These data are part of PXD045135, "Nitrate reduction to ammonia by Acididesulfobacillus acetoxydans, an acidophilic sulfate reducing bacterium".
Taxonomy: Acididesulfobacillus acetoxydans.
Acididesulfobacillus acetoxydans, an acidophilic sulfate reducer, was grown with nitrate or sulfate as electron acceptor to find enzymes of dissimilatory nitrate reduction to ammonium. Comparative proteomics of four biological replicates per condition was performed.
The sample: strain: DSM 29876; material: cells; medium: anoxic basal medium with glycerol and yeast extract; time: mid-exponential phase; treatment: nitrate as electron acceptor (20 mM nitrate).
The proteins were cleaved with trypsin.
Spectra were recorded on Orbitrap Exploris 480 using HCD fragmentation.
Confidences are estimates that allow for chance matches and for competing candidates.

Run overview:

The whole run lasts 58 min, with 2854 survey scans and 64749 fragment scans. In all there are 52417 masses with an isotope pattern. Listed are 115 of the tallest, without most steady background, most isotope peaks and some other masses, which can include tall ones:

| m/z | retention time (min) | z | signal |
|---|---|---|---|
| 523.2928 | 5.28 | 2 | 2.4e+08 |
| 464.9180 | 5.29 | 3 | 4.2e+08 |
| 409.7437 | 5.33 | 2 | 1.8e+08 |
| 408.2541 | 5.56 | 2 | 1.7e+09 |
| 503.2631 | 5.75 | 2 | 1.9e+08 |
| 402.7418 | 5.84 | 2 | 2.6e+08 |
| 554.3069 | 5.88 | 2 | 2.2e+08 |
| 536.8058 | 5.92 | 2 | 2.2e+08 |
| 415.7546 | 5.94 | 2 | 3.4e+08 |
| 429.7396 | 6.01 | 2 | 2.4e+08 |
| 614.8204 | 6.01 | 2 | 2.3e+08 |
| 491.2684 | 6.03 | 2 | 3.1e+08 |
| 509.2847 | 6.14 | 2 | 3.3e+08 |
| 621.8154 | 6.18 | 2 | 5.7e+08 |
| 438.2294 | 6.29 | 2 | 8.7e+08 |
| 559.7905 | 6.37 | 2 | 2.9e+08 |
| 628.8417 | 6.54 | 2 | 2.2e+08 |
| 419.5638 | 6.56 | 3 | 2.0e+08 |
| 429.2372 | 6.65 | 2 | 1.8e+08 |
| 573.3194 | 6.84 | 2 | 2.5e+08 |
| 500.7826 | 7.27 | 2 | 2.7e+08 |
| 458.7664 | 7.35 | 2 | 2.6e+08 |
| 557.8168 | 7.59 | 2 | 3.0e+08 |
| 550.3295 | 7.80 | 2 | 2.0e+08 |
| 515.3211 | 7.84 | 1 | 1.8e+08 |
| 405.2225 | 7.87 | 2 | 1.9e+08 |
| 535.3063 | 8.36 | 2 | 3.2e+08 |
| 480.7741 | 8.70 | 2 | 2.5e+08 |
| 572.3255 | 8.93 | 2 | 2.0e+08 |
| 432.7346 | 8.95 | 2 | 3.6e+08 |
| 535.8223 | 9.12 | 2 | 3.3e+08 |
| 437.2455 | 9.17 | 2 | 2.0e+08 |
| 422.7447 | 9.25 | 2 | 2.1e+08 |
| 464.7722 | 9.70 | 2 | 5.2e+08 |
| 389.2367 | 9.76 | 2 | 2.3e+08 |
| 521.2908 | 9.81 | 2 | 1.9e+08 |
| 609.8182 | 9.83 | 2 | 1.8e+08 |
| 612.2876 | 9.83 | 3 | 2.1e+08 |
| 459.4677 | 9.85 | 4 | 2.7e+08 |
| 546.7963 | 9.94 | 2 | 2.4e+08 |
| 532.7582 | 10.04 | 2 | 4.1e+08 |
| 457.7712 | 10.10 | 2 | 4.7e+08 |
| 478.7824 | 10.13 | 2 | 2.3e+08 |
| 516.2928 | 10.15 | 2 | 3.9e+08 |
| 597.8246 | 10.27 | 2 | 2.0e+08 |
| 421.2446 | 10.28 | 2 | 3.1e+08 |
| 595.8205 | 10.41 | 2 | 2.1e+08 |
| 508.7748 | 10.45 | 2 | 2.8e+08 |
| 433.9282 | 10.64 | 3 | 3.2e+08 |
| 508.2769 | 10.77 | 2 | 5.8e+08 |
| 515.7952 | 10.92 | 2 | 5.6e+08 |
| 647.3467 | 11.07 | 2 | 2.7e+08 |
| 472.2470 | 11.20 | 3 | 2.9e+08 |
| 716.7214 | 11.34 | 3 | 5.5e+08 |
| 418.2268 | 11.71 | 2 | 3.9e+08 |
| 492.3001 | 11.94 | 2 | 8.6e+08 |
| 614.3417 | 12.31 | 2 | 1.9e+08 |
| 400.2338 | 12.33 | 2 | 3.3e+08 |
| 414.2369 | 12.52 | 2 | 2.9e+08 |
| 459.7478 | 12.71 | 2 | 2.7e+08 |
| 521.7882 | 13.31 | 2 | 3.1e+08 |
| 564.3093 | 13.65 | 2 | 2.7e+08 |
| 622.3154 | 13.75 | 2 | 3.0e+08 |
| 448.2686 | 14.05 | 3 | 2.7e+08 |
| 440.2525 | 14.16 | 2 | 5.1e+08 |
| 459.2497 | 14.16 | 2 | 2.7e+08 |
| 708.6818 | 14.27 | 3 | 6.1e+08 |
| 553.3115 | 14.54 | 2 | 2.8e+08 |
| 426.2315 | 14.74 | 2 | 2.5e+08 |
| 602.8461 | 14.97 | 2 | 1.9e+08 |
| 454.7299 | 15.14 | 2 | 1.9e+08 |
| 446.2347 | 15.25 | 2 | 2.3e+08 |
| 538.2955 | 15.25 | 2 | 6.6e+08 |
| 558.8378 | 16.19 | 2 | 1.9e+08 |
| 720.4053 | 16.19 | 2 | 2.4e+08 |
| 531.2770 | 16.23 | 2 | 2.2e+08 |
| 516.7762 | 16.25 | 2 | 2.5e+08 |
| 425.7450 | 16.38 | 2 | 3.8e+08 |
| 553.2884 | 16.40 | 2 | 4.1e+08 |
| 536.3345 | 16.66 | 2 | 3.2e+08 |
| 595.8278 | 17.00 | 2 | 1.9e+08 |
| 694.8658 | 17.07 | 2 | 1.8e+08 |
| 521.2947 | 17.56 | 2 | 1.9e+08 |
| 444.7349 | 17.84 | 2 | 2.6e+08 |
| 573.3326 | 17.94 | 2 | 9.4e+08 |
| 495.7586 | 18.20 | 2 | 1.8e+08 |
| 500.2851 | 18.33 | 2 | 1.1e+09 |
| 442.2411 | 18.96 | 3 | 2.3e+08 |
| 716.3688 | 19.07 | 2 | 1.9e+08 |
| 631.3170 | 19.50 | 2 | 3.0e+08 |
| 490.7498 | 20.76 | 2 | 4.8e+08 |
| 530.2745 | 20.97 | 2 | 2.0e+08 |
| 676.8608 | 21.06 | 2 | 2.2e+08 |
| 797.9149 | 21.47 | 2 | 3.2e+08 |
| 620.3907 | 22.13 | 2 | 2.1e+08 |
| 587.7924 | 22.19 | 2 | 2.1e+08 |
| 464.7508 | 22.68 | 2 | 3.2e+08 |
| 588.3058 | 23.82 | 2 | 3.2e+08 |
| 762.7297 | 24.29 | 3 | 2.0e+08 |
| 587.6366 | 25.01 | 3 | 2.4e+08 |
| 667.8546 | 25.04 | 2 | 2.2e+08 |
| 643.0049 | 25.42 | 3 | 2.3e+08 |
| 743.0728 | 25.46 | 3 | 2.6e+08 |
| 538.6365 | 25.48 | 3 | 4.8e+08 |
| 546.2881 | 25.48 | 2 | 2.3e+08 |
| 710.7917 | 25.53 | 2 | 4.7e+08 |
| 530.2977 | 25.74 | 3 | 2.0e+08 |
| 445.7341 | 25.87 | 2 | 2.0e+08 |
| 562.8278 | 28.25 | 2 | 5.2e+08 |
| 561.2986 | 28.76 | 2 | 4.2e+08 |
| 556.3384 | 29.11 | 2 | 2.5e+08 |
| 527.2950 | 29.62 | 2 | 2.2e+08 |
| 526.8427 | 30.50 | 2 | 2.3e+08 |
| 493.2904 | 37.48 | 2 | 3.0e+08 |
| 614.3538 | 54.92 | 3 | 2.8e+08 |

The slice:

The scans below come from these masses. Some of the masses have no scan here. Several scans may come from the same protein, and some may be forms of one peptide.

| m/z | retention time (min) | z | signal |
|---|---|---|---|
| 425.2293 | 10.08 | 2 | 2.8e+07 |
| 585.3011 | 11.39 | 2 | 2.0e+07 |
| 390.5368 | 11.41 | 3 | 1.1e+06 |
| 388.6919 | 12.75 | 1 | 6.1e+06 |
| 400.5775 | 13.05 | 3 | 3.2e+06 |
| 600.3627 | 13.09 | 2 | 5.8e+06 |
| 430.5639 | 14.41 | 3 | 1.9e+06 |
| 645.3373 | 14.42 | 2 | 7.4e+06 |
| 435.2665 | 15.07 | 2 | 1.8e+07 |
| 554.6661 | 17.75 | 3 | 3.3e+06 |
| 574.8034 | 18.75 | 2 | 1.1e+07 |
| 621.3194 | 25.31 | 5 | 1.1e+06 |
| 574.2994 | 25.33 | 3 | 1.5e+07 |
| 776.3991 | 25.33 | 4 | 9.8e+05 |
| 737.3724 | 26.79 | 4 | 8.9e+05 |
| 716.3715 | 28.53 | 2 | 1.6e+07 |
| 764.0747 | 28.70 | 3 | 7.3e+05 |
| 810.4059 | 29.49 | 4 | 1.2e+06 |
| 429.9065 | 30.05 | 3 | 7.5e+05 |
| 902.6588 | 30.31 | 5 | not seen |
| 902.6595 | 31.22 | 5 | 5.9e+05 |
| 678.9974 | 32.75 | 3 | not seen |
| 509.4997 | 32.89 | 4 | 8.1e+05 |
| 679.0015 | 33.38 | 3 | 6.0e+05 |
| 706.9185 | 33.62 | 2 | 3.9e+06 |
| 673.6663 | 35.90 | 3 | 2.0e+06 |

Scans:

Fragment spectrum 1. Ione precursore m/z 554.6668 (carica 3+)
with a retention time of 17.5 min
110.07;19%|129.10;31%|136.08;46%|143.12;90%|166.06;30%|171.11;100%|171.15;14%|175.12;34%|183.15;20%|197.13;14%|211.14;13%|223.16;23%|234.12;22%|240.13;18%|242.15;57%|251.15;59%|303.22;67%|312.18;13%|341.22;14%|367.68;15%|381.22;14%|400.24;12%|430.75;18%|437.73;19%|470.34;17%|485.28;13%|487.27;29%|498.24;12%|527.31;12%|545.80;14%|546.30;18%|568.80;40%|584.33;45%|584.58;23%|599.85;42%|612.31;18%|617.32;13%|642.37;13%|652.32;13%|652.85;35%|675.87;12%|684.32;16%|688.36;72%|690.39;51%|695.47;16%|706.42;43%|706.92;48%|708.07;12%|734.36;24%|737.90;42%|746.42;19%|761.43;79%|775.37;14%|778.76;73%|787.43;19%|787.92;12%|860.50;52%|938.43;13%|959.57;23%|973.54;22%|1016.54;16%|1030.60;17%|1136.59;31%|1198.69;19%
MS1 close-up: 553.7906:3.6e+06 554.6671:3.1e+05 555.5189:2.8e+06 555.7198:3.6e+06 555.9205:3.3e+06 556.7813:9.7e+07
Annotated peaks: 470.34 (y4); 695.47 (y6 +PK); 706.42 (y12^2); 251.15 (b2 +LH); 690.39 (b6); 129.10 (y1-18); 223.16 (a2); 110.07 (H immonium); 136.08 (Y immonium); 706.92 (y12^2 13C)
Proposed peptide: LHPLTQNYPKPLLK (prob. 90%)
Protein: Mannose-1-phosphate guanyltransferase (DEACI_2049, A0A8S0WA67)
Likely co-fragmented peptide: VAAVVPDSAHRPIVYPAAVVAGSKDKR (5+), giving 171.11 (b2); 175.12 (y1); 242.15 (b3); 303.22 (y2); 341.22 (b4); 761.43 (y7); 860.50 (y8); 959.57 (y9); 1030.60 (y10); 1198.69 (y12)

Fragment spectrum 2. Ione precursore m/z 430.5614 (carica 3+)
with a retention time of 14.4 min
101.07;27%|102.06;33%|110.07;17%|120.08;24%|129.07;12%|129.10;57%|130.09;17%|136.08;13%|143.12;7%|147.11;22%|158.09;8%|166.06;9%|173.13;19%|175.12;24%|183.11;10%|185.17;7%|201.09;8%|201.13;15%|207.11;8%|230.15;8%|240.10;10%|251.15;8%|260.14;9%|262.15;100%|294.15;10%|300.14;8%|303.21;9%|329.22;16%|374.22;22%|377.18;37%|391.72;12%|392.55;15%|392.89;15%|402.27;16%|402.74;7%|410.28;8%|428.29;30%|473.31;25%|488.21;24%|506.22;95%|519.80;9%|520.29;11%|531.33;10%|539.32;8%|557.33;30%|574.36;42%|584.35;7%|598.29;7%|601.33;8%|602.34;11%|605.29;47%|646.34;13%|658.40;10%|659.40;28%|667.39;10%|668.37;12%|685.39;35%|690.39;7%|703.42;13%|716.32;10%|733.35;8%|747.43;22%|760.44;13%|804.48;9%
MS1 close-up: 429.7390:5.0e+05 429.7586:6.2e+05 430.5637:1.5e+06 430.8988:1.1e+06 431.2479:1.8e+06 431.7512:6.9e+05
Annotated peaks: 175.12 (y1 +R); 262.15 (y2 +S); 377.18 (y3 +D); 506.22 (y4 +E); 605.29 (y5 +V); 733.35 (y6 +Q); 230.15 (b2 +KT); 329.22 (b3 +V); 428.29 (b4 +V); 557.33 (b5 +E); 685.39 (b6 +Q); 158.09 (y1-17); 488.21 (y4-18); 294.15 (y5-18^2); 716.32 (y6-17); 410.28 (b4-18); 539.32 (b5-18); 667.39 (b6-18); 668.37 (b6-17); 173.13 (int TV-28); 183.11 (int TV-18); 201.13 (int TV); 101.07 (Q immonium); 102.06 (E immonium)
Proposed peptide: KTVVEQVEDSR (prob. 90%)
Protein: Transcription termination/antitermination protein NusA (nusA, A0A8S0X0F1)

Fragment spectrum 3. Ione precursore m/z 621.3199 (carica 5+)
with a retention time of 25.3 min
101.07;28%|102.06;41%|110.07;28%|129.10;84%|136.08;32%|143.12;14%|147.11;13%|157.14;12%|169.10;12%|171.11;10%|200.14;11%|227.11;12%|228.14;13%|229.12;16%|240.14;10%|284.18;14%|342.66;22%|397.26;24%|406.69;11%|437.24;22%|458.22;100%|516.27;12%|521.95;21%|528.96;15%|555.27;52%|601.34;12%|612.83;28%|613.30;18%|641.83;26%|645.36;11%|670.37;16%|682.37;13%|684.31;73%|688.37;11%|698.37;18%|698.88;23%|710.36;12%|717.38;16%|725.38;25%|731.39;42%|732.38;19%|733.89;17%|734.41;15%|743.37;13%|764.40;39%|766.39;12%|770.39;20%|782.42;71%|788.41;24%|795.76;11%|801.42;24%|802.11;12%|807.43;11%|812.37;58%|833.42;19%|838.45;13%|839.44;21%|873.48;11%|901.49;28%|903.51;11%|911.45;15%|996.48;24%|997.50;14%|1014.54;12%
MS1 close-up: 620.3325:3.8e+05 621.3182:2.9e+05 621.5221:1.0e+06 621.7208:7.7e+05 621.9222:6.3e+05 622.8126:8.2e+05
Annotated peaks: 147.11 (y1 +K); 284.18 (y2 +H); 397.26 (y3 +I); 670.37 (y6 +SAD); 833.42 (y7 +Y); 996.48 (y8 +Y); 613.30 (y10^2 +TK); 641.83 (y11^2 +G); 698.37 (y12^2 +L); 733.89 (y13^2 +A); 782.42 (y14^2 +P); 521.95 (y14^3); 645.36 (y17^3 +EKI); 688.37 (y18^3 +E); 731.39 (y19^3 +E); 764.40 (y20^3 +V); 458.22 (b3 +RWD); 555.27 (b4 +P); 684.31 (b5 +E); 342.66 (b5^2); 812.37 (b6 +Q); 406.69 (b6^2); 911.45 (b7 +V); 770.39 (b12^2); 129.10 (y1-18); 725.38 (y13-17^2); 143.12 (int LG-28); 169.10 (int PA); 171.11 (int LG); 200.14 (int QV-28); 227.11 (int PE); 228.14 (int QV); 229.12 (int VE); 101.07 (Q immonium); 102.06 (E immonium); 110.07 (H immonium); 136.08 (Y immonium)
Proposed peptide: RWDPEQVEEEKIPALGTKYYSADIHK (prob. 99%)
Protein: Polyamine aminopropyltransferase (speE, A0A8S0W6K7)

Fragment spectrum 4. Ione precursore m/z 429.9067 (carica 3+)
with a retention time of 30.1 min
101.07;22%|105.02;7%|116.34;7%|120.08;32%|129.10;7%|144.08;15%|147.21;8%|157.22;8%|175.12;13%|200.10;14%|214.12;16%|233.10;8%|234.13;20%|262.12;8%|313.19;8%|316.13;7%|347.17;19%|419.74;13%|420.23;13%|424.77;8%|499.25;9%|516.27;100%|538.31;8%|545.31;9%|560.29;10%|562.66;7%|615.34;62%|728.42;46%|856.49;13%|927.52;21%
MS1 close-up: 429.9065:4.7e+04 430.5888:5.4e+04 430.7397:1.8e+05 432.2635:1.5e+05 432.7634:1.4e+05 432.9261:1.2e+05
Annotated peaks: 175.12 (y1 +R); 516.27 (y4 +GFH); 615.34 (y5 +V); 728.42 (y6 +L); 856.49 (y7 +Q); 927.52 (y8 +A); 214.12 (b2 +VN); 560.29 (b5 +FAQ); 499.25 (y4-17); 420.23 (y7-17^2); 200.10 (int AQ); 234.13 (int NF-28); 262.12 (int NF); 313.19 (int AQL); 347.17 (int FAQ); 101.07 (Q immonium); 120.08 (F immonium)
Proposed peptide: VNFAQLVGFHR (prob. 99%)
Protein: Mannose-1-phosphate guanyltransferase (DEACI_2049, A0A8S0WA67)

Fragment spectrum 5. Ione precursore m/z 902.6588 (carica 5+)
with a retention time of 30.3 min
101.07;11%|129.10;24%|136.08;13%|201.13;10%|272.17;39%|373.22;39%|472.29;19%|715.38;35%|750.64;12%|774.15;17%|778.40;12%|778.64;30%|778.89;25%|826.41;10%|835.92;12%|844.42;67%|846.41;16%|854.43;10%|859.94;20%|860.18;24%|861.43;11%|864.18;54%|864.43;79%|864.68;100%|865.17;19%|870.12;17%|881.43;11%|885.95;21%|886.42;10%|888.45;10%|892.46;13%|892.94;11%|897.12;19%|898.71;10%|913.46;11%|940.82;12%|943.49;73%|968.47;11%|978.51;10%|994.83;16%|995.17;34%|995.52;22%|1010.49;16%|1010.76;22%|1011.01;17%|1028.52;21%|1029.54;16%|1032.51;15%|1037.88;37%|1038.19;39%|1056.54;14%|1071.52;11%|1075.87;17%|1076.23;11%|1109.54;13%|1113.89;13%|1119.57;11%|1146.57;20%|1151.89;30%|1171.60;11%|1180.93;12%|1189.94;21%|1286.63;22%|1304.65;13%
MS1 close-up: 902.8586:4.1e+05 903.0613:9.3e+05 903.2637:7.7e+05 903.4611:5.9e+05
Annotated peaks: 272.17 (y2 +PR); 373.22 (y3 +T); 472.29 (y4 +V); 715.38 (y6 +NE); 844.42 (y7 +E); 943.49 (y8 +V); 1171.60 (y10 +DI); 1286.63 (y11 +D); 1028.52 (b9); 870.12 (b23^3); 994.83 (b26^3 +PNY); 1151.89 (b30^3); 826.41 (y7-18); 1056.54 (b19-17^2); 101.07 (Q immonium); 136.08 (Y immonium); 995.17 (b26^3 13C)
Proposed peptide: KTVVEQVEDSRTQISLEDAHKVDPNYQLDDIVENEVTPR (prob. 90%)
Protein: Transcription termination/antitermination protein NusA (nusA, A0A8S0X0F1)

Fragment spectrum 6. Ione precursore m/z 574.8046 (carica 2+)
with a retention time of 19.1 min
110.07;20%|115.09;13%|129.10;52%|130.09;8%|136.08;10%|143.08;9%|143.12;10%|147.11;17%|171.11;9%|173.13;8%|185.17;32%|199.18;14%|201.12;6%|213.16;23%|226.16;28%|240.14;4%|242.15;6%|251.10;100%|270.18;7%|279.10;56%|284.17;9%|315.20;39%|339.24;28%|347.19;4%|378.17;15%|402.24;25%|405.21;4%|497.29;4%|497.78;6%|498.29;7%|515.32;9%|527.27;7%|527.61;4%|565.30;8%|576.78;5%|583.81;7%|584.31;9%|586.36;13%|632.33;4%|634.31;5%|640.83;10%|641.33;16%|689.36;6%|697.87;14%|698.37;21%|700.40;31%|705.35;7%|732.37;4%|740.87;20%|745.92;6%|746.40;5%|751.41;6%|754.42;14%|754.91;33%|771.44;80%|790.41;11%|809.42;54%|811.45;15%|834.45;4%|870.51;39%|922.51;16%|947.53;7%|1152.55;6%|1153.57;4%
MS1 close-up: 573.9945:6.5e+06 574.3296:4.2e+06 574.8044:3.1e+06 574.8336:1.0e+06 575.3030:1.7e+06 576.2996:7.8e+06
Annotated peaks: 147.11 (y1 +K); 315.20 (y3 +PA); 402.24 (y4 +S); 515.32 (y5 +L); 586.36 (y6 +A); 700.40 (y7 +N); 771.44 (y8 +A); 870.51 (y9 +V); 279.10 (b2 +DY); 378.17 (b3 +V); 129.10 (y1-18); 130.09 (y1-17); 201.12 (y2-17); 498.29 (y5-17); 754.42 (y8-17); 251.10 (a2); 143.12 (int VA-28); 171.11 (int VA); 136.08 (Y immonium)
Proposed peptide: DYVANALSPAK (prob. 99%)
Protein: Transcription termination/antitermination protein NusA (nusA, A0A8S0X0F1)
Likely co-fragmented peptide: PKIPFGPTYK (2+), giving 226.16 (b2); 339.24 (b3); 565.30 (y5); 809.42 (y7); 922.51 (y8)

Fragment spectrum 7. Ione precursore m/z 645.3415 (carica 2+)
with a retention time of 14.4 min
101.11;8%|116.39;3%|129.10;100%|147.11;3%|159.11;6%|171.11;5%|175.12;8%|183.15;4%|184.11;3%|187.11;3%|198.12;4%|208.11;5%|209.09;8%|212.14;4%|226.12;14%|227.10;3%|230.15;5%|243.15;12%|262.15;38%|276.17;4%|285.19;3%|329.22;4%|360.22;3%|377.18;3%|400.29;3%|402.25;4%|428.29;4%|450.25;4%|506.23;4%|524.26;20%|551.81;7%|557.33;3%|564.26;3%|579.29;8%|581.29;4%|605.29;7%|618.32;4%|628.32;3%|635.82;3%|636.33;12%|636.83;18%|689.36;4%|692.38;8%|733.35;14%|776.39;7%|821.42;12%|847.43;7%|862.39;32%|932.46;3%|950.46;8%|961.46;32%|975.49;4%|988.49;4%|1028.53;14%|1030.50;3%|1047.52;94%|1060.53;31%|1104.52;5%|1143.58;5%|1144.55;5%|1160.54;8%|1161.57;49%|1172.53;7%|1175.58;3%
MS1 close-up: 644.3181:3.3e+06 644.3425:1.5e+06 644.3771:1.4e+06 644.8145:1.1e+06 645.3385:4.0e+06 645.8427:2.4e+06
Same neutral mass as scan 2, at another charge and at about the same time. The peaks in common include scan 2's b4, b5, y1, y2, y3, y4, y5 and y6.
Annotated peaks: 175.12 (y1 +R); 262.15 (y2 +S); 377.18 (y3 +D); 506.23 (y4 +E); 605.29 (y5 +V); 733.35 (y6 +Q); 862.39 (y7 +E); 961.46 (y8 +V); 1060.53 (y9 +V); 1161.57 (y10 +T); 581.29 (y10^2); 230.15 (b2 +KT); 329.22 (b3 +V); 428.29 (b4 +V); 557.33 (b5 +E); 1028.53 (b9); 1143.58 (y10-18); 1144.55 (y10-17); 212.14 (b2-18); 101.11 (a1); 400.29 (a4); 636.33 (prec-18^2); 636.83 (prec-17^2)
Proposed peptide: KTVVEQVEDSR (prob. 99%)
Protein: Transcription termination/antitermination protein NusA (nusA, A0A8S0X0F1)
Likely co-fragmented peptide: KNPEELEQFR (2+), giving 243.15 (b2); 450.25 (y3); 579.29 (y4); 692.38 (y5); 821.42 (y6); 950.46 (y7); 1047.52 (y8)

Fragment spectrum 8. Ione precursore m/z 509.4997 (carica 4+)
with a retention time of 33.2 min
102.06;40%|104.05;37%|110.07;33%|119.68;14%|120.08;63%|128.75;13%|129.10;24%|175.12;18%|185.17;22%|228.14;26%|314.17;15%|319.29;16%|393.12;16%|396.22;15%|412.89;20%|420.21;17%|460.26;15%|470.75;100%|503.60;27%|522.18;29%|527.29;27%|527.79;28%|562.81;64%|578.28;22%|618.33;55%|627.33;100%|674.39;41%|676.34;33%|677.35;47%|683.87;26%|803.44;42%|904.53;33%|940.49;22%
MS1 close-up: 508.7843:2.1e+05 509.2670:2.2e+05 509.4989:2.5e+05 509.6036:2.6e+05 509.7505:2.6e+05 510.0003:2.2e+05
Annotated peaks: 175.12 (y1 +R); 674.39 (y5); 803.44 (y6 +E); 940.49 (y7 +H); 470.75 (y7^2); 314.17 (y7^3); 527.29 (y8^2 +I); 562.81 (y9^2 +A); 627.33 (y10^2 +E); 683.87 (y11^2 +I); 393.12 (b3 +M(ox)NM); 522.18 (b4 +E); 618.33 (y10-18^2); 102.06 (E immonium); 104.05 (M immonium); 110.07 (H immonium); 120.08 (F immonium); 527.79 (y8^2 13C)
Proposed peptide: M(ox)NMEFIEAIHELEKER (prob. 70%); else MNM(ox)EFIEAIHELEKER (prob. 30%)
Too few site-determining ions to place the modification firmly.
Protein: Transcription termination/antitermination protein NusA (nusA, A0A8S0X0F1)

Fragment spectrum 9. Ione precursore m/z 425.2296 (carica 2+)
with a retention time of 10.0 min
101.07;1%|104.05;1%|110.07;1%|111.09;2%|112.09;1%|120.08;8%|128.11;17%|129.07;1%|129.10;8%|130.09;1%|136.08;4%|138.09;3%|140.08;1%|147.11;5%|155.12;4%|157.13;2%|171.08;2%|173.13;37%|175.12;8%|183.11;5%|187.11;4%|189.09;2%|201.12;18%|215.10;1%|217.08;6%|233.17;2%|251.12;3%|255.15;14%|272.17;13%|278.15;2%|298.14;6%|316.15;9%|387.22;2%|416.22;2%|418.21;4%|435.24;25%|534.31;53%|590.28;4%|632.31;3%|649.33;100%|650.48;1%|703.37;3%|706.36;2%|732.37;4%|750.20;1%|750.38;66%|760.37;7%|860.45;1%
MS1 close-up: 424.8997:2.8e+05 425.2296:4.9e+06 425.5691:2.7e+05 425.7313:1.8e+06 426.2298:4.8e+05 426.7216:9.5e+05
Annotated peaks: 175.12 (y1 +R); 272.17 (y2 +P); 435.24 (y3 +Y); 534.31 (y4 +V); 649.33 (y5 +D); 750.38 (y6 +T); 201.12 (b2 +VT); 316.15 (b3 +D); 255.15 (y2-17); 418.21 (y3-17); 632.31 (y5-17); 732.37 (y6-18); 183.11 (b2-18); 298.14 (b3-18); 173.13 (a2); 416.22 (prec-18^2); 187.11 (int DV-28); 189.09 (int TD-28); 215.10 (int DV); 217.08 (int TD); 112.09 (R-17 immonium); 136.08 (Y immonium)
Proposed peptide: VTDVYPR (prob. 99%)
Protein: Transcription termination/antitermination protein NusA (nusA, A0A8S0X0F1)

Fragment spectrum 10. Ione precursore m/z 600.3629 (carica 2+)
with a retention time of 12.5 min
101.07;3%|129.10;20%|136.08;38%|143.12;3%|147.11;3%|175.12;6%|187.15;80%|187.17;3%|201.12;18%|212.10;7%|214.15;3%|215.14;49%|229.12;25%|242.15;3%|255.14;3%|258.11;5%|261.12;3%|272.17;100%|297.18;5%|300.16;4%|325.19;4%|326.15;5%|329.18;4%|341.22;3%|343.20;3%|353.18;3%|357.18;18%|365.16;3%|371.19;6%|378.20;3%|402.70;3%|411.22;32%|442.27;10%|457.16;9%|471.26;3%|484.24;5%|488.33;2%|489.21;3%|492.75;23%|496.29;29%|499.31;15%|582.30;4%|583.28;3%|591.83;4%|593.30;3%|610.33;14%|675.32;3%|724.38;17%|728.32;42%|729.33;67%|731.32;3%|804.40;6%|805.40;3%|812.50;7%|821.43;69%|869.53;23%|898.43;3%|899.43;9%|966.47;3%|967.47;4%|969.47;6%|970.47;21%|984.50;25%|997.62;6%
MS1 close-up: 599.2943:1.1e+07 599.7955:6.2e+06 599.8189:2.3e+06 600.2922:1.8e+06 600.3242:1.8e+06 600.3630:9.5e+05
Annotated peaks: 175.12 (y1 +R); 488.33 (y4 +LLS); 812.50 (y7 +PQV); 869.53 (y8 +G); 997.62 (y9 +K); 499.31 (y9^2); 371.19 (b4-17); 101.07 (Q immonium)
Proposed peptide: TTKGPQVLLSR (prob. 90%)
Protein: Transcription termination/antitermination protein NusA (nusA, A0A8S0X0F1)
Likely co-fragmented peptide: VEAGIPEDDPR (2+), giving 229.12 (b2); 272.17 (y2); 300.16 (b3); 357.18 (b4); 728.32 (y6); 898.43 (y8); 969.47 (y9)

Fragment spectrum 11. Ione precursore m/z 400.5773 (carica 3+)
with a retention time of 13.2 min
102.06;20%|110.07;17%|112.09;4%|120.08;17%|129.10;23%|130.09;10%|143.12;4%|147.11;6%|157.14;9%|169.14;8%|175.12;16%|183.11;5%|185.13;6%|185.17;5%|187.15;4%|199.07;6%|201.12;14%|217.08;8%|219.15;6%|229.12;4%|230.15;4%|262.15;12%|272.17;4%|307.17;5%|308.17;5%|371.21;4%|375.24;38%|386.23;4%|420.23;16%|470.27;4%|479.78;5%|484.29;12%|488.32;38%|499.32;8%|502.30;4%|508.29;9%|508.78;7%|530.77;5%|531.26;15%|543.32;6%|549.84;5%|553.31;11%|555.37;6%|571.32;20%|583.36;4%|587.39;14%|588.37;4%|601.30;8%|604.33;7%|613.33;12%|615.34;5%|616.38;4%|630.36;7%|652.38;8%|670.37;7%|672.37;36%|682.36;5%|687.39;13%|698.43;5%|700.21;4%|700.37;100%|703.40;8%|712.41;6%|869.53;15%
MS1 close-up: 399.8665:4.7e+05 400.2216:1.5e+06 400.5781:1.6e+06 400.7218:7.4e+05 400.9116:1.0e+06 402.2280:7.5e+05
The same neutral mass as scan 10, in a different charge state. Shared peaks include scan 10's y1, y4, y8 and y9^2.
Annotated peaks: 175.12 (y1 +R); 262.15 (y2 +S); 375.24 (y3 +L); 488.32 (y4 +L); 587.39 (y5 +V); 869.53 (y8 +GPQ); 499.32 (y9^2 +K); 549.84 (y10^2 +T); 613.33 (b6); 307.17 (b6^2); 712.41 (b7 +V); 698.43 (y6-17); 112.09 (R-17 immonium)
Proposed peptide: TTKGPQVLLSR (prob. 99%)
Protein: Transcription termination/antitermination protein NusA (nusA, A0A8S0X0F1)

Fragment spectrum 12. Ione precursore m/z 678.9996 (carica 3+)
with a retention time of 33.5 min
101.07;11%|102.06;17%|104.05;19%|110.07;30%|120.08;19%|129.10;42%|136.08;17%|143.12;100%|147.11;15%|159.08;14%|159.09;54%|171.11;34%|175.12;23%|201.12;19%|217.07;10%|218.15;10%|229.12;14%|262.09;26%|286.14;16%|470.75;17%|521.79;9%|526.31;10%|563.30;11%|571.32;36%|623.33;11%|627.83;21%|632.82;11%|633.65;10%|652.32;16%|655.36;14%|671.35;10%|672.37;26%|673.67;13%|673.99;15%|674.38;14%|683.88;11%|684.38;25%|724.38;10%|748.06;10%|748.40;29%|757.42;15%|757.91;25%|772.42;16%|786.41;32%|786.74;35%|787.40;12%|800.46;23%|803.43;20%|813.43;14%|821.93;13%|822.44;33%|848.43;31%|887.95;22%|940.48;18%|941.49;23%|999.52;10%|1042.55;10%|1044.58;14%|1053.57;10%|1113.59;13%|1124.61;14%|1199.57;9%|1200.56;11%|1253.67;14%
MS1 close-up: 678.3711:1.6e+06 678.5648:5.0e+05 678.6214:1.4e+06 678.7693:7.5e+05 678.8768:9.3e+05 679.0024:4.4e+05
Annotated peaks: 175.12 (y1 +R); 674.38 (y5); 803.43 (y6 +E); 940.48 (y7 +H); 470.75 (y7^2); 1053.57 (y8 +I); 1124.61 (y9 +A); 1253.67 (y10 +E); 683.88 (y11^2 +I); 757.42 (y12^2 +F); 821.93 (y13^2 +E); 262.09 (b2 +M(ox)N); 786.41 (y6-17); 748.40 (y12-18^2); 813.43 (y13-17^2); 102.06 (E immonium); 104.05 (M immonium); 110.07 (H immonium); 120.08 (F immonium)
Proposed peptide: M(ox)NMEFIEAIHELEKER (prob. 95%)
Protein: Transcription termination/antitermination protein NusA (nusA, A0A8S0X0F1)

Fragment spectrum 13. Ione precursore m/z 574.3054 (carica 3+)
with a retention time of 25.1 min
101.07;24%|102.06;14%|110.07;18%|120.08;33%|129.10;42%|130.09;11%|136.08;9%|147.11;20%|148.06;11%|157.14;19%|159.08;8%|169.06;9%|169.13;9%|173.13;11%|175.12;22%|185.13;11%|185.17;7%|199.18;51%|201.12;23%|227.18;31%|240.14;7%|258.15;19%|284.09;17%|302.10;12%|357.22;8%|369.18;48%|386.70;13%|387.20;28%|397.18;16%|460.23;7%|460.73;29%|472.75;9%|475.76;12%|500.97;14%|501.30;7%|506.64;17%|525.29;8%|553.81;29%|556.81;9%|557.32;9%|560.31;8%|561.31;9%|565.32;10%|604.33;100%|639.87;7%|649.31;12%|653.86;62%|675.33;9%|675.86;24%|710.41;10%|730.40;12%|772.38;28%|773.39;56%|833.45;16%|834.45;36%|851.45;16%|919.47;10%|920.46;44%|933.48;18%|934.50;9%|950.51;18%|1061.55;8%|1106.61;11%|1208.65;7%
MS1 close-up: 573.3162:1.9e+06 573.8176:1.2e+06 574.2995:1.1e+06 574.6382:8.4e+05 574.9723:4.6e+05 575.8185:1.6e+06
Annotated peaks: 147.11 (y1 +K); 851.45 (y6); 950.51 (y7 +V); 475.76 (y7^2); 525.29 (y8^2 +V); 1106.61 (y9 +G); 553.81 (y9^2); 604.33 (y10^2 +T); 653.86 (y11^2 +V); 710.41 (y12^2 +I); 302.10 (b3 +EGD); 129.10 (y1-18); 130.09 (y1-17); 258.15 (y2-17); 933.48 (y7-17); 169.06 (b2-18); 284.09 (b3-18); 397.18 (b4-18); 102.06 (a1); 159.08 (a2); 357.22 (int VTGV); 101.07 (Q immonium); 136.08 (Y immonium)
Proposed peptide: EGDIVTGVVQRYEQK (prob. 99%)
Protein: Transcription termination/antitermination protein NusA (nusA, A0A8S0X0F1)

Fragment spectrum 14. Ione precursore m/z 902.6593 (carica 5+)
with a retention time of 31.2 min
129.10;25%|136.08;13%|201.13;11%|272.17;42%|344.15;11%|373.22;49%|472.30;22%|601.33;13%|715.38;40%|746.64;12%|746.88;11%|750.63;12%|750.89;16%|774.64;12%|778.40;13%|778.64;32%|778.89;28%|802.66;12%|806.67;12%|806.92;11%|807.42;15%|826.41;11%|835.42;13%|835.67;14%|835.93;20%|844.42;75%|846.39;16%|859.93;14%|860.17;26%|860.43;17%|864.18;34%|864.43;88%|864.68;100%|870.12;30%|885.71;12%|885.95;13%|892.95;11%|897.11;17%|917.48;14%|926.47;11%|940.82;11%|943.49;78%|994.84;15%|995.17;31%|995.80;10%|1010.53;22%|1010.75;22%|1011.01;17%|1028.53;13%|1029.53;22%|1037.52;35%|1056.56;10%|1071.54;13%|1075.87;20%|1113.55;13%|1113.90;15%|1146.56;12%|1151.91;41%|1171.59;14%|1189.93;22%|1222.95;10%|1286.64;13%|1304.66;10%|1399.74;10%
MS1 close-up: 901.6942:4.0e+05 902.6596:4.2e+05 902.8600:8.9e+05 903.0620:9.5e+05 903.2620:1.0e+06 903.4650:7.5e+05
Same precursor as scan 5. Recurring here: that scan's y2, y3, y4, y6, y7, y8, y10 and y11.
Annotated peaks: 272.17 (y2 +PR); 373.22 (y3 +T); 472.30 (y4 +V); 601.33 (y5 +E); 715.38 (y6 +N); 844.42 (y7 +E); 943.49 (y8 +V); 1056.56 (y9 +I); 1171.59 (y10 +D); 1286.64 (y11 +D); 1399.74 (y12 +L); 1028.53 (b9); 750.89 (b13^2); 1029.53 (b18^2); 1304.66 (b23^2); 870.12 (b23^3); 994.84 (b26^3 +PNY); 1037.52 (b27^3 +Q); 1113.55 (b29^3 +LD); 1151.91 (b30^3 +D); 826.41 (y7-18); 926.47 (y8-17); 1010.53 (b9-18); 201.13 (int TV); 344.15 (int VED); 136.08 (Y immonium); 995.17 (b26^3 13C)
Proposed peptide: KTVVEQVEDSRTQISLEDAHKVDPNYQLDDIVENEVTPR (prob. 90%)
Protein: Transcription termination/antitermination protein NusA (nusA, A0A8S0X0F1)

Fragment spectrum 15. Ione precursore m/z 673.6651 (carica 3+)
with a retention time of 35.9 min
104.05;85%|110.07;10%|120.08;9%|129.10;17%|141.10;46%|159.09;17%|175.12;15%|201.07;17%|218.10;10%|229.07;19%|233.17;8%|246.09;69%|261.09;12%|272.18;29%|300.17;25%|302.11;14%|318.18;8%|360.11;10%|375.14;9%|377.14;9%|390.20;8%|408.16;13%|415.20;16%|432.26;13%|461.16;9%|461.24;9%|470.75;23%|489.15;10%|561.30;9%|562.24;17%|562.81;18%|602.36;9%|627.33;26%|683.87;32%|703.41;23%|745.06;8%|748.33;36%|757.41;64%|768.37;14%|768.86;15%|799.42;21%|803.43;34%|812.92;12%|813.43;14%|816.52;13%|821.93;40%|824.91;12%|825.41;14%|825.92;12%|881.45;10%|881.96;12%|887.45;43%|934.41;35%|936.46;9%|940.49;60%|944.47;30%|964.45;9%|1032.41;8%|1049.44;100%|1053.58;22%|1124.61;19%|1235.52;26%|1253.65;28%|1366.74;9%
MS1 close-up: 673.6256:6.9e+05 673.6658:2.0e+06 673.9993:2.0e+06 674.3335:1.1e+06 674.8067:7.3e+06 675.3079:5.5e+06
Compared with scan 12, the neutral mass is about 16.00 Da lighter. Recurring here: scan 12's y7, y7^2, y8, y9, y10, y11^2, y12^2 and y13^2. Moved by the same mass: scan 12's b2 to 246.09.
Annotated peaks: 175.12 (y1 +R); 432.26 (y3 +KE); 561.30 (y4 +E); 803.43 (y6 +EL); 940.49 (y7 +H); 470.75 (y7^2); 1053.58 (y8 +I); 1124.61 (y9 +A); 562.81 (y9^2); 1253.65 (y10 +E); 627.33 (y10^2); 1366.74 (y11 +I); 683.87 (y11^2); 757.41 (y12^2 +F); 821.93 (y13^2 +E); 887.45 (y14^2 +M); 944.47 (y15^2 +N); 246.09 (b2 +MN); 377.14 (b3 +M); 812.92 (y13-18^2); 229.07 (b2-17); 360.11 (b3-17); 489.15 (b4-17); 218.10 (a2); 375.14 (int NME); 390.20 (int EFI); 408.16 (int MEF); 461.24 (int FIEA); 104.05 (M immonium); 110.07 (H immonium); 120.08 (F immonium)
Proposed peptide: MNMEFIEAIHELEKER (prob. 99%)
Protein: Transcription termination/antitermination protein NusA (nusA, A0A8S0X0F1)

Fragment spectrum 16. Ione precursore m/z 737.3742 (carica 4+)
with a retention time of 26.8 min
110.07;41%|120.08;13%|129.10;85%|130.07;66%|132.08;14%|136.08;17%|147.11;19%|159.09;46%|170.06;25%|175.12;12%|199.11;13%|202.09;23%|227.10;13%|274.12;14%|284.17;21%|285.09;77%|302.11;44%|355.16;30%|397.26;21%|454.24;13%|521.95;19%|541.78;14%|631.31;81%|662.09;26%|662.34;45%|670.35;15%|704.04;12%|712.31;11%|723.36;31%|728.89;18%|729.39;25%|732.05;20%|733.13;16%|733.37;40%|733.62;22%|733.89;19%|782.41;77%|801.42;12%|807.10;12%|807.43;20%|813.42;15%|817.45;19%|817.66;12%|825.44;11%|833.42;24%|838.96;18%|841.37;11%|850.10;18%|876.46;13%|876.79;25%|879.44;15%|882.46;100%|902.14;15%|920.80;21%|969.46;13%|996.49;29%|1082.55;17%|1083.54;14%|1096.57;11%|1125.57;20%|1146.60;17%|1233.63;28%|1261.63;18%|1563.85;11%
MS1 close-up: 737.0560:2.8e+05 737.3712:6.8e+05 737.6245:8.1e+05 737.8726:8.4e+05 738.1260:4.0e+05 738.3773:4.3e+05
Compared with scan 3, this peptide measures about 156.10 Da lighter. Shared peaks include scan 3's y2, y3, y6, y7, y8, y13^2, y14^2 and y14^3. Shifted by that mass: scan 3's b3 to 302.11 (b2 here).
Annotated peaks: 147.11 (y1 +K); 284.17 (y2 +H); 397.26 (y3 +I); 670.35 (y6 +SAD); 833.42 (y7 +Y); 996.49 (y8 +Y); 733.89 (y13^2); 1563.85 (y14 +P); 782.41 (y14^2); 521.95 (y14^3); 838.96 (y15^2 +I); 1096.57 (y19^2); 807.10 (y21^3 +QV); 850.10 (y22^3 +E); 882.46 (y23^3 +P); 662.09 (y23^4); 920.80 (y24^3 +D); 302.11 (b2 +WD); 129.10 (y1-18); 274.12 (a2); 355.16 (int PEQ); 110.07 (H immonium); 136.08 (Y immonium); 159.09 (W immonium); 662.34 (y23^4 13C); 807.43 (y21^3 13C)
Proposed peptide: WDPEQVEEEKIPALGTKYYSADIHK (prob. 99%)
Protein: Polyamine aminopropyltransferase (speE, A0A8S0W6K7)

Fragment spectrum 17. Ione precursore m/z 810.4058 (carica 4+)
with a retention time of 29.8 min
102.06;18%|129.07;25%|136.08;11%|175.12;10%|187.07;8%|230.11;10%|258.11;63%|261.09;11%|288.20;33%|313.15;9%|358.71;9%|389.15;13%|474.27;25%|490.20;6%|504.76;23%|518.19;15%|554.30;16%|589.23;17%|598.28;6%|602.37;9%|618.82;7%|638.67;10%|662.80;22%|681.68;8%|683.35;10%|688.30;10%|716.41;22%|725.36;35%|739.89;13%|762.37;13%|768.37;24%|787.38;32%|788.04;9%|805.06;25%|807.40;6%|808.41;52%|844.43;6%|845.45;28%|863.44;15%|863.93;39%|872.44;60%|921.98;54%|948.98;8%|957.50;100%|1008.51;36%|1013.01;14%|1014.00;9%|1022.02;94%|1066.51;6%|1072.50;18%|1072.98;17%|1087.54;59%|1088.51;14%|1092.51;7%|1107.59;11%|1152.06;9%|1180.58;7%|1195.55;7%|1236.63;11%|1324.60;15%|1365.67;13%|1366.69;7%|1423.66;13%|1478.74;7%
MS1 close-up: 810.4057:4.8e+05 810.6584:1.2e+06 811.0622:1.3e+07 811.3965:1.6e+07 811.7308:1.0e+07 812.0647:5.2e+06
Annotated peaks: 175.12 (y1 +R); 844.43 (y7); 230.11 (b2 +TQ); 787.38 (b7); 102.06 (E immonium); 136.08 (Y immonium)
Proposed peptide: TQISLEDAHKVDPNYQLDDIVENEVTPR (prob. 60%)
Protein: Transcription termination/antitermination protein NusA (nusA, A0A8S0X0F1), if the peptide is right
Likely co-fragmented peptide: AGEMEAVQHLEEVYENKGEIR (3+), giving 129.07 (b2); 258.11 (b3); 288.20 (y2); 389.15 (b4); 474.27 (y4); 518.19 (b5); 589.23 (b6); 688.30 (b7); 716.41 (y6); 845.45 (y7); 1008.51 (y8); 1236.63 (y10); 1365.67 (y11); 1478.74 (y12)

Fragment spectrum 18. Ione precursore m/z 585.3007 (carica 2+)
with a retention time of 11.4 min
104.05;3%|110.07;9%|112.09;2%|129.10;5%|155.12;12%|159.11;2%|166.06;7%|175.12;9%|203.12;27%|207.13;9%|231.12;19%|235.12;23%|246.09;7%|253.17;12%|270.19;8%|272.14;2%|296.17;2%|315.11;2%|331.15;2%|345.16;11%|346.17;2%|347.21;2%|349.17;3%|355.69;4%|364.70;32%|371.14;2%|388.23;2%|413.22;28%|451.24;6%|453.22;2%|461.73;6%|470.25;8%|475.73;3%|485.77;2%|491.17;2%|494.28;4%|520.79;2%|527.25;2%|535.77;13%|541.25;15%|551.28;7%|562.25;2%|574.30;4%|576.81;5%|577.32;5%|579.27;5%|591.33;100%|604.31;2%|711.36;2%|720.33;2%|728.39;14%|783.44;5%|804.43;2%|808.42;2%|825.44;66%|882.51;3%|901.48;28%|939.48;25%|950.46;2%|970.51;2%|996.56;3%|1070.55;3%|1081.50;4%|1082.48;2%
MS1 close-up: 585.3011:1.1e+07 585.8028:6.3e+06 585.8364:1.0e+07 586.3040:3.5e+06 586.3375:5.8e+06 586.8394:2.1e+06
Annotated peaks: 175.12 (y1 +R); 347.21 (y3 +TA); 494.28 (y4 +F); 591.33 (y5 +P); 296.17 (y5^2); 728.39 (y6 +H); 364.70 (y6^2); 825.44 (y7 +P); 413.22 (y7^2); 939.48 (y8 +N); 470.25 (y8^2); 535.77 (y9^2 +M); 231.12 (b2 +VM); 345.16 (b3 +N); 579.27 (b5 +PH); 574.30 (y5-17); 711.36 (y6-17); 355.69 (y6-18^2); 808.42 (y7-17); 461.73 (y8-17^2); 527.25 (y9-17^2); 562.25 (b5-17); 203.12 (a2); 551.28 (a5); 207.13 (int PH-28); 235.12 (int PH); 246.09 (int MN); 349.17 (int NPH); 104.05 (M immonium); 110.07 (H immonium); 112.09 (R-17 immonium)
Proposed peptide: VMNPHPFTAR (prob. 99%)
Protein: Mannose-1-phosphate guanyltransferase (DEACI_2049, A0A8S0WA67)
Likely co-fragmented peptide: LRPSLSEVNR (2+), giving 270.19 (b2); 388.23 (y3); 604.31 (y5); 783.44 (b7); 804.43 (y7); 882.51 (b8); 901.48 (y8); 996.56 (b9)

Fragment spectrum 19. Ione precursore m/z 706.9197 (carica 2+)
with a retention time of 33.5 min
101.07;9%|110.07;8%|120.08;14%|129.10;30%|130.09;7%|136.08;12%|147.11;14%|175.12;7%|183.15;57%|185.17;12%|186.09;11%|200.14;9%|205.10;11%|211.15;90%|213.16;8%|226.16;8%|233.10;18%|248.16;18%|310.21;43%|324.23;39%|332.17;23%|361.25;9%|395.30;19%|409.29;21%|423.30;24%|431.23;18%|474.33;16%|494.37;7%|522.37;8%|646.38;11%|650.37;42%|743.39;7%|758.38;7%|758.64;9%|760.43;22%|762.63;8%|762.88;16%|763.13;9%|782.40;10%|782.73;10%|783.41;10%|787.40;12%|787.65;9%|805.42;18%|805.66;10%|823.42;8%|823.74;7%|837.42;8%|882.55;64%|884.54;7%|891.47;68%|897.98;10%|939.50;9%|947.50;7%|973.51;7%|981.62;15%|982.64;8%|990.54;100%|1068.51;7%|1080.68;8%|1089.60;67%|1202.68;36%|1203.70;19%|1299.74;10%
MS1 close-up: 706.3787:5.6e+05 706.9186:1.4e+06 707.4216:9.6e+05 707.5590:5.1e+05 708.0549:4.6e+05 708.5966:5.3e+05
Annotated peaks: 147.11 (y1 +K); 248.16 (y2 +T); 361.25 (y3 +L); 474.33 (y4 +L); 646.38 (y6 +GD); 760.43 (y7 +N); 891.47 (y8 +M); 990.54 (y9 +V); 1089.60 (y10 +V); 1202.68 (y11 +L); 1299.74 (y12 +P); 650.37 (y12^2); 211.15 (b2 +LP); 324.23 (b3 +L); 423.30 (b4 +V); 522.37 (b5 +V); 939.50 (b9); 129.10 (y1-18); 130.09 (y1-17); 973.51 (y9-17); 183.15 (a2); 395.30 (a4); 494.37 (a5); 185.17 (int LV-28); 213.16 (int LV); 310.21 (int PLV); 409.29 (int PLVV)
Proposed peptide: LPLVVMNGDLLTK (prob. 99%)
Protein: Mannose-1-phosphate guanyltransferase (DEACI_2049, A0A8S0WA67)

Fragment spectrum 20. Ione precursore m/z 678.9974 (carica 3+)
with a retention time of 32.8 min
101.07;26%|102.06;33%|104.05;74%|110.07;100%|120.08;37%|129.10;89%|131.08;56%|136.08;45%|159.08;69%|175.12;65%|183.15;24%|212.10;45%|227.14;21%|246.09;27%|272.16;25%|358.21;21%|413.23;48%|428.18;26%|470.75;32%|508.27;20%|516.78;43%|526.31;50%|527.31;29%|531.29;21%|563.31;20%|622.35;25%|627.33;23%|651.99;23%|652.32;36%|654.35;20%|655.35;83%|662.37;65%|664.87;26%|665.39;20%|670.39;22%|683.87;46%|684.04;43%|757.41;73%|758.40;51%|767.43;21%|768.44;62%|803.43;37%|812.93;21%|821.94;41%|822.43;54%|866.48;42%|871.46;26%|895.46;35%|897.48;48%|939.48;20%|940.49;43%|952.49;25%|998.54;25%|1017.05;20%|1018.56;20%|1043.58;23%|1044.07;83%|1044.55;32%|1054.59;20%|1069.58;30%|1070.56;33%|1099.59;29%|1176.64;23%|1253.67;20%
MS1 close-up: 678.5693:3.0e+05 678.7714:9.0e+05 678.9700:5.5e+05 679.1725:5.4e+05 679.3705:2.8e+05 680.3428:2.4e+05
Same precursor as scan 12. A modification may sit on another residue here, which would move the fragments between the two sites. Recurring here: scan 12's y1, y6, y7, y7^2, y10, y11^2, y12^2 and y13^2.
Annotated peaks: 175.12 (y1 +R); 803.43 (y6); 940.49 (y7 +H); 470.75 (y7^2); 1253.67 (y10 +EAI); 627.33 (y10^2); 683.87 (y11^2 +I); 757.41 (y12^2 +F); 821.94 (y13^2 +E); 895.46 (y14^2 +M(ox)); 952.49 (y15^2 +N); 246.09 (b2 +MN); 812.93 (y13-18^2); 102.06 (E immonium); 104.05 (M immonium); 110.07 (H immonium); 120.08 (F immonium); 822.43 (y13^2 13C)
Proposed peptide: MNM(ox)EFIEAIHELEKER (prob. 99%)
Protein: Transcription termination/antitermination protein NusA (nusA, A0A8S0X0F1)
Likely co-fragmented peptide: SALPNSEILIHQPLIGGHGLSGQATEIEIHTR (5+), giving 159.08 (b2); 272.16 (b3); 413.23 (y3); 526.31 (y4); 655.35 (y5); 768.44 (y6); 998.54 (y8); 1069.58 (y9)

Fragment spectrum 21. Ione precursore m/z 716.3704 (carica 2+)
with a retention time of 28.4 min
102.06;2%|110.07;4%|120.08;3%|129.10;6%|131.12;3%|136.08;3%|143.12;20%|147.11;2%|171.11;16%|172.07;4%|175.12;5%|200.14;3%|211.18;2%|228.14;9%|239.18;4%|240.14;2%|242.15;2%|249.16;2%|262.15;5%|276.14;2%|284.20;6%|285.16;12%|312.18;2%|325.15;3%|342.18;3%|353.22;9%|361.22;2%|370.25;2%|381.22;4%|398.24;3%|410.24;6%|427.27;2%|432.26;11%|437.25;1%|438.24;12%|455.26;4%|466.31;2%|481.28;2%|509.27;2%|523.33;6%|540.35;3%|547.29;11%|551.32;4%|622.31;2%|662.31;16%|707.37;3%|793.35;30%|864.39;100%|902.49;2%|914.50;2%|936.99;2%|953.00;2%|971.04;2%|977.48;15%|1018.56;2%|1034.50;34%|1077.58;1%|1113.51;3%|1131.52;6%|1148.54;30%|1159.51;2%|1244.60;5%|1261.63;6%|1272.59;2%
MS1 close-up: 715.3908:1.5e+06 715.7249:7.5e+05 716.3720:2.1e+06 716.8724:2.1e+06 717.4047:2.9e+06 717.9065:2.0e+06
Annotated peaks: 175.12 (y1 +R); 262.15 (y2 +S); 361.22 (y3 +V); 432.26 (y4 +A); 547.29 (y5 +D); 662.31 (y6 +D); 793.35 (y7 +M); 864.39 (y8 +A); 977.48 (y9 +I); 1034.50 (y10 +G); 1148.54 (y11 +N); 1261.63 (y12 +L); 171.11 (b2 +GI); 284.20 (b3 +L); 398.24 (b4 +N); 455.26 (b5 +G); 1131.52 (y11-17); 1244.60 (y12-17); 622.31 (y12-18^2); 381.22 (b4-17); 437.25 (b5-18); 438.24 (b5-17); 551.32 (b6-17); 143.12 (a2); 370.25 (a4); 427.27 (a5); 707.37 (prec-18^2); 172.07 (int NG); 200.14 (int LN-28); 228.14 (int LN); 242.15 (int GIA); 285.16 (int LNG)
Proposed peptide: GILNGIAMDDAVSR (prob. 99%)
Protein: Mannose-1-phosphate guanyltransferase (DEACI_2049, A0A8S0WA67)

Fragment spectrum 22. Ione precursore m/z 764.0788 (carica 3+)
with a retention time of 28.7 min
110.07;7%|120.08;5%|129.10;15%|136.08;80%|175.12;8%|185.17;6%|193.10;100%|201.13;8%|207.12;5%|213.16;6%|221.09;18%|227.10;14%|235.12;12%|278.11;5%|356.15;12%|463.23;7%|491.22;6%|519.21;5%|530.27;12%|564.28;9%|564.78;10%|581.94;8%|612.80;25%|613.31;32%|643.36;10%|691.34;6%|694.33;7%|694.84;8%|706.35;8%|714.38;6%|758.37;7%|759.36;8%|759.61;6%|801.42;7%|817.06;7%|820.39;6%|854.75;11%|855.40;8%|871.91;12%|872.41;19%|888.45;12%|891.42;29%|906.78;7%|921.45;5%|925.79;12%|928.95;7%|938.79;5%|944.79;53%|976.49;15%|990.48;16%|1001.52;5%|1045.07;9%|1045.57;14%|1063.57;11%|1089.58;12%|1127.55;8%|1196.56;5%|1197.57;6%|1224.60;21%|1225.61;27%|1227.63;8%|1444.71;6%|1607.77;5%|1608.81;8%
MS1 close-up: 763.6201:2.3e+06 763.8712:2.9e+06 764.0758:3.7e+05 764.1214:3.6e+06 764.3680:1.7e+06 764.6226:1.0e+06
Annotated peaks: 175.12 (y1 +R); 530.27 (y5); 643.36 (y6 +L); 714.38 (y7 +A); 801.42 (y8 +S); 888.45 (y9 +S); 1001.52 (y10 +I); 1227.63 (y12 +PE); 213.16 (b2 +VI); 1063.57 (b9); 1045.57 (b9-18); 185.17 (a2); 136.08 (Y immonium)
Proposed peptide: VIETSKEYLPEISSALSGNPR (prob. 90%)
Protein: Polyamine aminopropyltransferase (speE, A0A8S0W6K7)
Likely co-fragmented peptide: GYGGGVIGRYTDLPEEYPHVAEFHTMR (4+), giving 221.09 (b2); 278.11 (b3); 691.34 (y5); 891.42 (y7); 990.48 (y8); 1196.56 (b12); 1224.60 (y10)

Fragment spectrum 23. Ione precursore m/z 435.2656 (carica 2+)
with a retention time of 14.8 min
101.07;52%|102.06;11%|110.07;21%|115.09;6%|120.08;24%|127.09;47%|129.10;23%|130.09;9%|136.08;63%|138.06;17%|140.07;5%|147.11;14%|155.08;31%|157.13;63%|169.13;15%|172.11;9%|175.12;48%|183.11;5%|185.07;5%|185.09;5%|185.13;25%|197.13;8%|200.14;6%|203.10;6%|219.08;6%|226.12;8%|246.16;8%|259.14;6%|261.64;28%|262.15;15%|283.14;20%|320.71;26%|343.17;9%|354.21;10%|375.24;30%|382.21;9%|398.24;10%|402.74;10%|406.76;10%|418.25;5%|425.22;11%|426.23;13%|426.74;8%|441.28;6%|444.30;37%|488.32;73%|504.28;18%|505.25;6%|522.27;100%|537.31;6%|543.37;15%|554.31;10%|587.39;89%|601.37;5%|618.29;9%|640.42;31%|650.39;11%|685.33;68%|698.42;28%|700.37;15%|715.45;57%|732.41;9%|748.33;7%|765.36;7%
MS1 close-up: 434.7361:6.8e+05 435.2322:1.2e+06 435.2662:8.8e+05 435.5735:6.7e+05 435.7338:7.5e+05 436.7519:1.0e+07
Relative to scan 11, this peptide measures about 330.19 Da lighter. Shared peaks include that scan's y1, y2, y3, y4 and y5. Moved by the same mass: scan 11's b6 to 283.14 (b3 here), b7 to 382.21 (b4 here).
Annotated peaks: 175.12 (y1 +R); 262.15 (y2 +S); 375.24 (y3 +L); 488.32 (y4 +L); 587.39 (y5 +V); 715.45 (y6 +Q); 406.76 (y7^2 +P); 155.08 (b2 +GP); 283.14 (b3 +Q); 382.21 (b4 +V); 698.42 (y6-17); 398.24 (y7-17^2); 127.09 (a2); 354.21 (a4); 101.07 (Q immonium)
Proposed peptide: GPQVLLSR (prob. 99%)
Protein: Transcription termination/antitermination protein NusA (nusA, A0A8S0X0F1)

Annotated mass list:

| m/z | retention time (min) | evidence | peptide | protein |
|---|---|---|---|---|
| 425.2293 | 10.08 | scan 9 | VTDVYPR | nusA |
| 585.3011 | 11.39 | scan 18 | VMNPHPFTAR | Mannose-1-phosphate guanyltransferase (A0A8S0WA67) |
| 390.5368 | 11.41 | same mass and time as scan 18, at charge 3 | VMNPHPFTAR | Mannose-1-phosphate guanyltransferase (A0A8S0WA67) |
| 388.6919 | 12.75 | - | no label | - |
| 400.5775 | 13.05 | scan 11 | TTKGPQVLLSR | nusA |
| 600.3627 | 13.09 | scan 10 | TTKGPQVLLSR | nusA |
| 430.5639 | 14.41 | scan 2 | KTVVEQVEDSR | nusA |
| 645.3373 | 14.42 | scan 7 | KTVVEQVEDSR | nusA |
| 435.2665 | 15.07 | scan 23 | GPQVLLSR | nusA |
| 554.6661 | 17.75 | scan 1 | LHPLTQNYPKPLLK | Mannose-1-phosphate guanyltransferase (A0A8S0WA67) |
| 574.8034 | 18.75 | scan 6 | DYVANALSPAK | nusA |
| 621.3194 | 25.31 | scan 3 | RWDPEQVEEEKIPALGTKYYSADIHK | speE |
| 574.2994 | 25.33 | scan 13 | EGDIVTGVVQRYEQK | nusA |
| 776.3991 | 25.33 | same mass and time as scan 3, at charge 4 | RWDPEQVEEEKIPALGTKYYSADIHK | speE |
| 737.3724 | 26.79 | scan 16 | WDPEQVEEEKIPALGTKYYSADIHK | speE |
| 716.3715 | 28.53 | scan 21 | GILNGIAMDDAVSR | Mannose-1-phosphate guanyltransferase (A0A8S0WA67) |
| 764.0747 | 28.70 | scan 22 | VIETSKEYLPEISSALSGNPR | speE |
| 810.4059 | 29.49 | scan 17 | TQISLEDAHKVDPNYQLDDIVENEVTPR (uncertain) | nusA, if the peptide is right |
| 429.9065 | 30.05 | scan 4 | VNFAQLVGFHR | Mannose-1-phosphate guanyltransferase (A0A8S0WA67) |
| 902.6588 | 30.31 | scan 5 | KTVVEQVEDSRTQISLEDAHKVDPNYQLDDIVENEVTPR | nusA |
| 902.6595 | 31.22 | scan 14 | KTVVEQVEDSRTQISLEDAHKVDPNYQLDDIVENEVTPR | nusA |
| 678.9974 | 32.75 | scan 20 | MNM(ox)EFIEAIHELEKER | nusA |
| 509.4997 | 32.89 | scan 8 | M(ox)NMEFIEAIHELEKER (site uncertain) | nusA |
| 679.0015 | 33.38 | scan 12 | M(ox)NMEFIEAIHELEKER | nusA |
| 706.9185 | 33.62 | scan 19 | LPLVVMNGDLLTK | Mannose-1-phosphate guanyltransferase (A0A8S0WA67) |
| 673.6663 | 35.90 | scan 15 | MNMEFIEAIHELEKER | nusA |

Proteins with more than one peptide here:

- Scans 1, 4, 18, 19 and 21: 5 peptides of Mannose-1-phosphate guanyltransferase (DEACI_2049, A0A8S0WA67). These scans cover residues 51-74, 133-146 and 217-240 of its 356 residues.
- Scans 2, 5, 6, 7, 8, 9, 10, 11, 12, 13, 14, 15, 20 and 23: 8 peptides of Transcription termination/antitermination protein NusA (nusA, A0A8S0X0F1). These scans cover residues 1-16, 62-100, 134-148, 188-198 and 281-298 of its 636 residues. Scan 17 may belong here too.
- Scans 3, 16 and 22: 3 peptides of Polyamine aminopropyltransferase (speE, A0A8S0W6K7). These scans cover residues 111-131 and 237-262 of its 276 residues.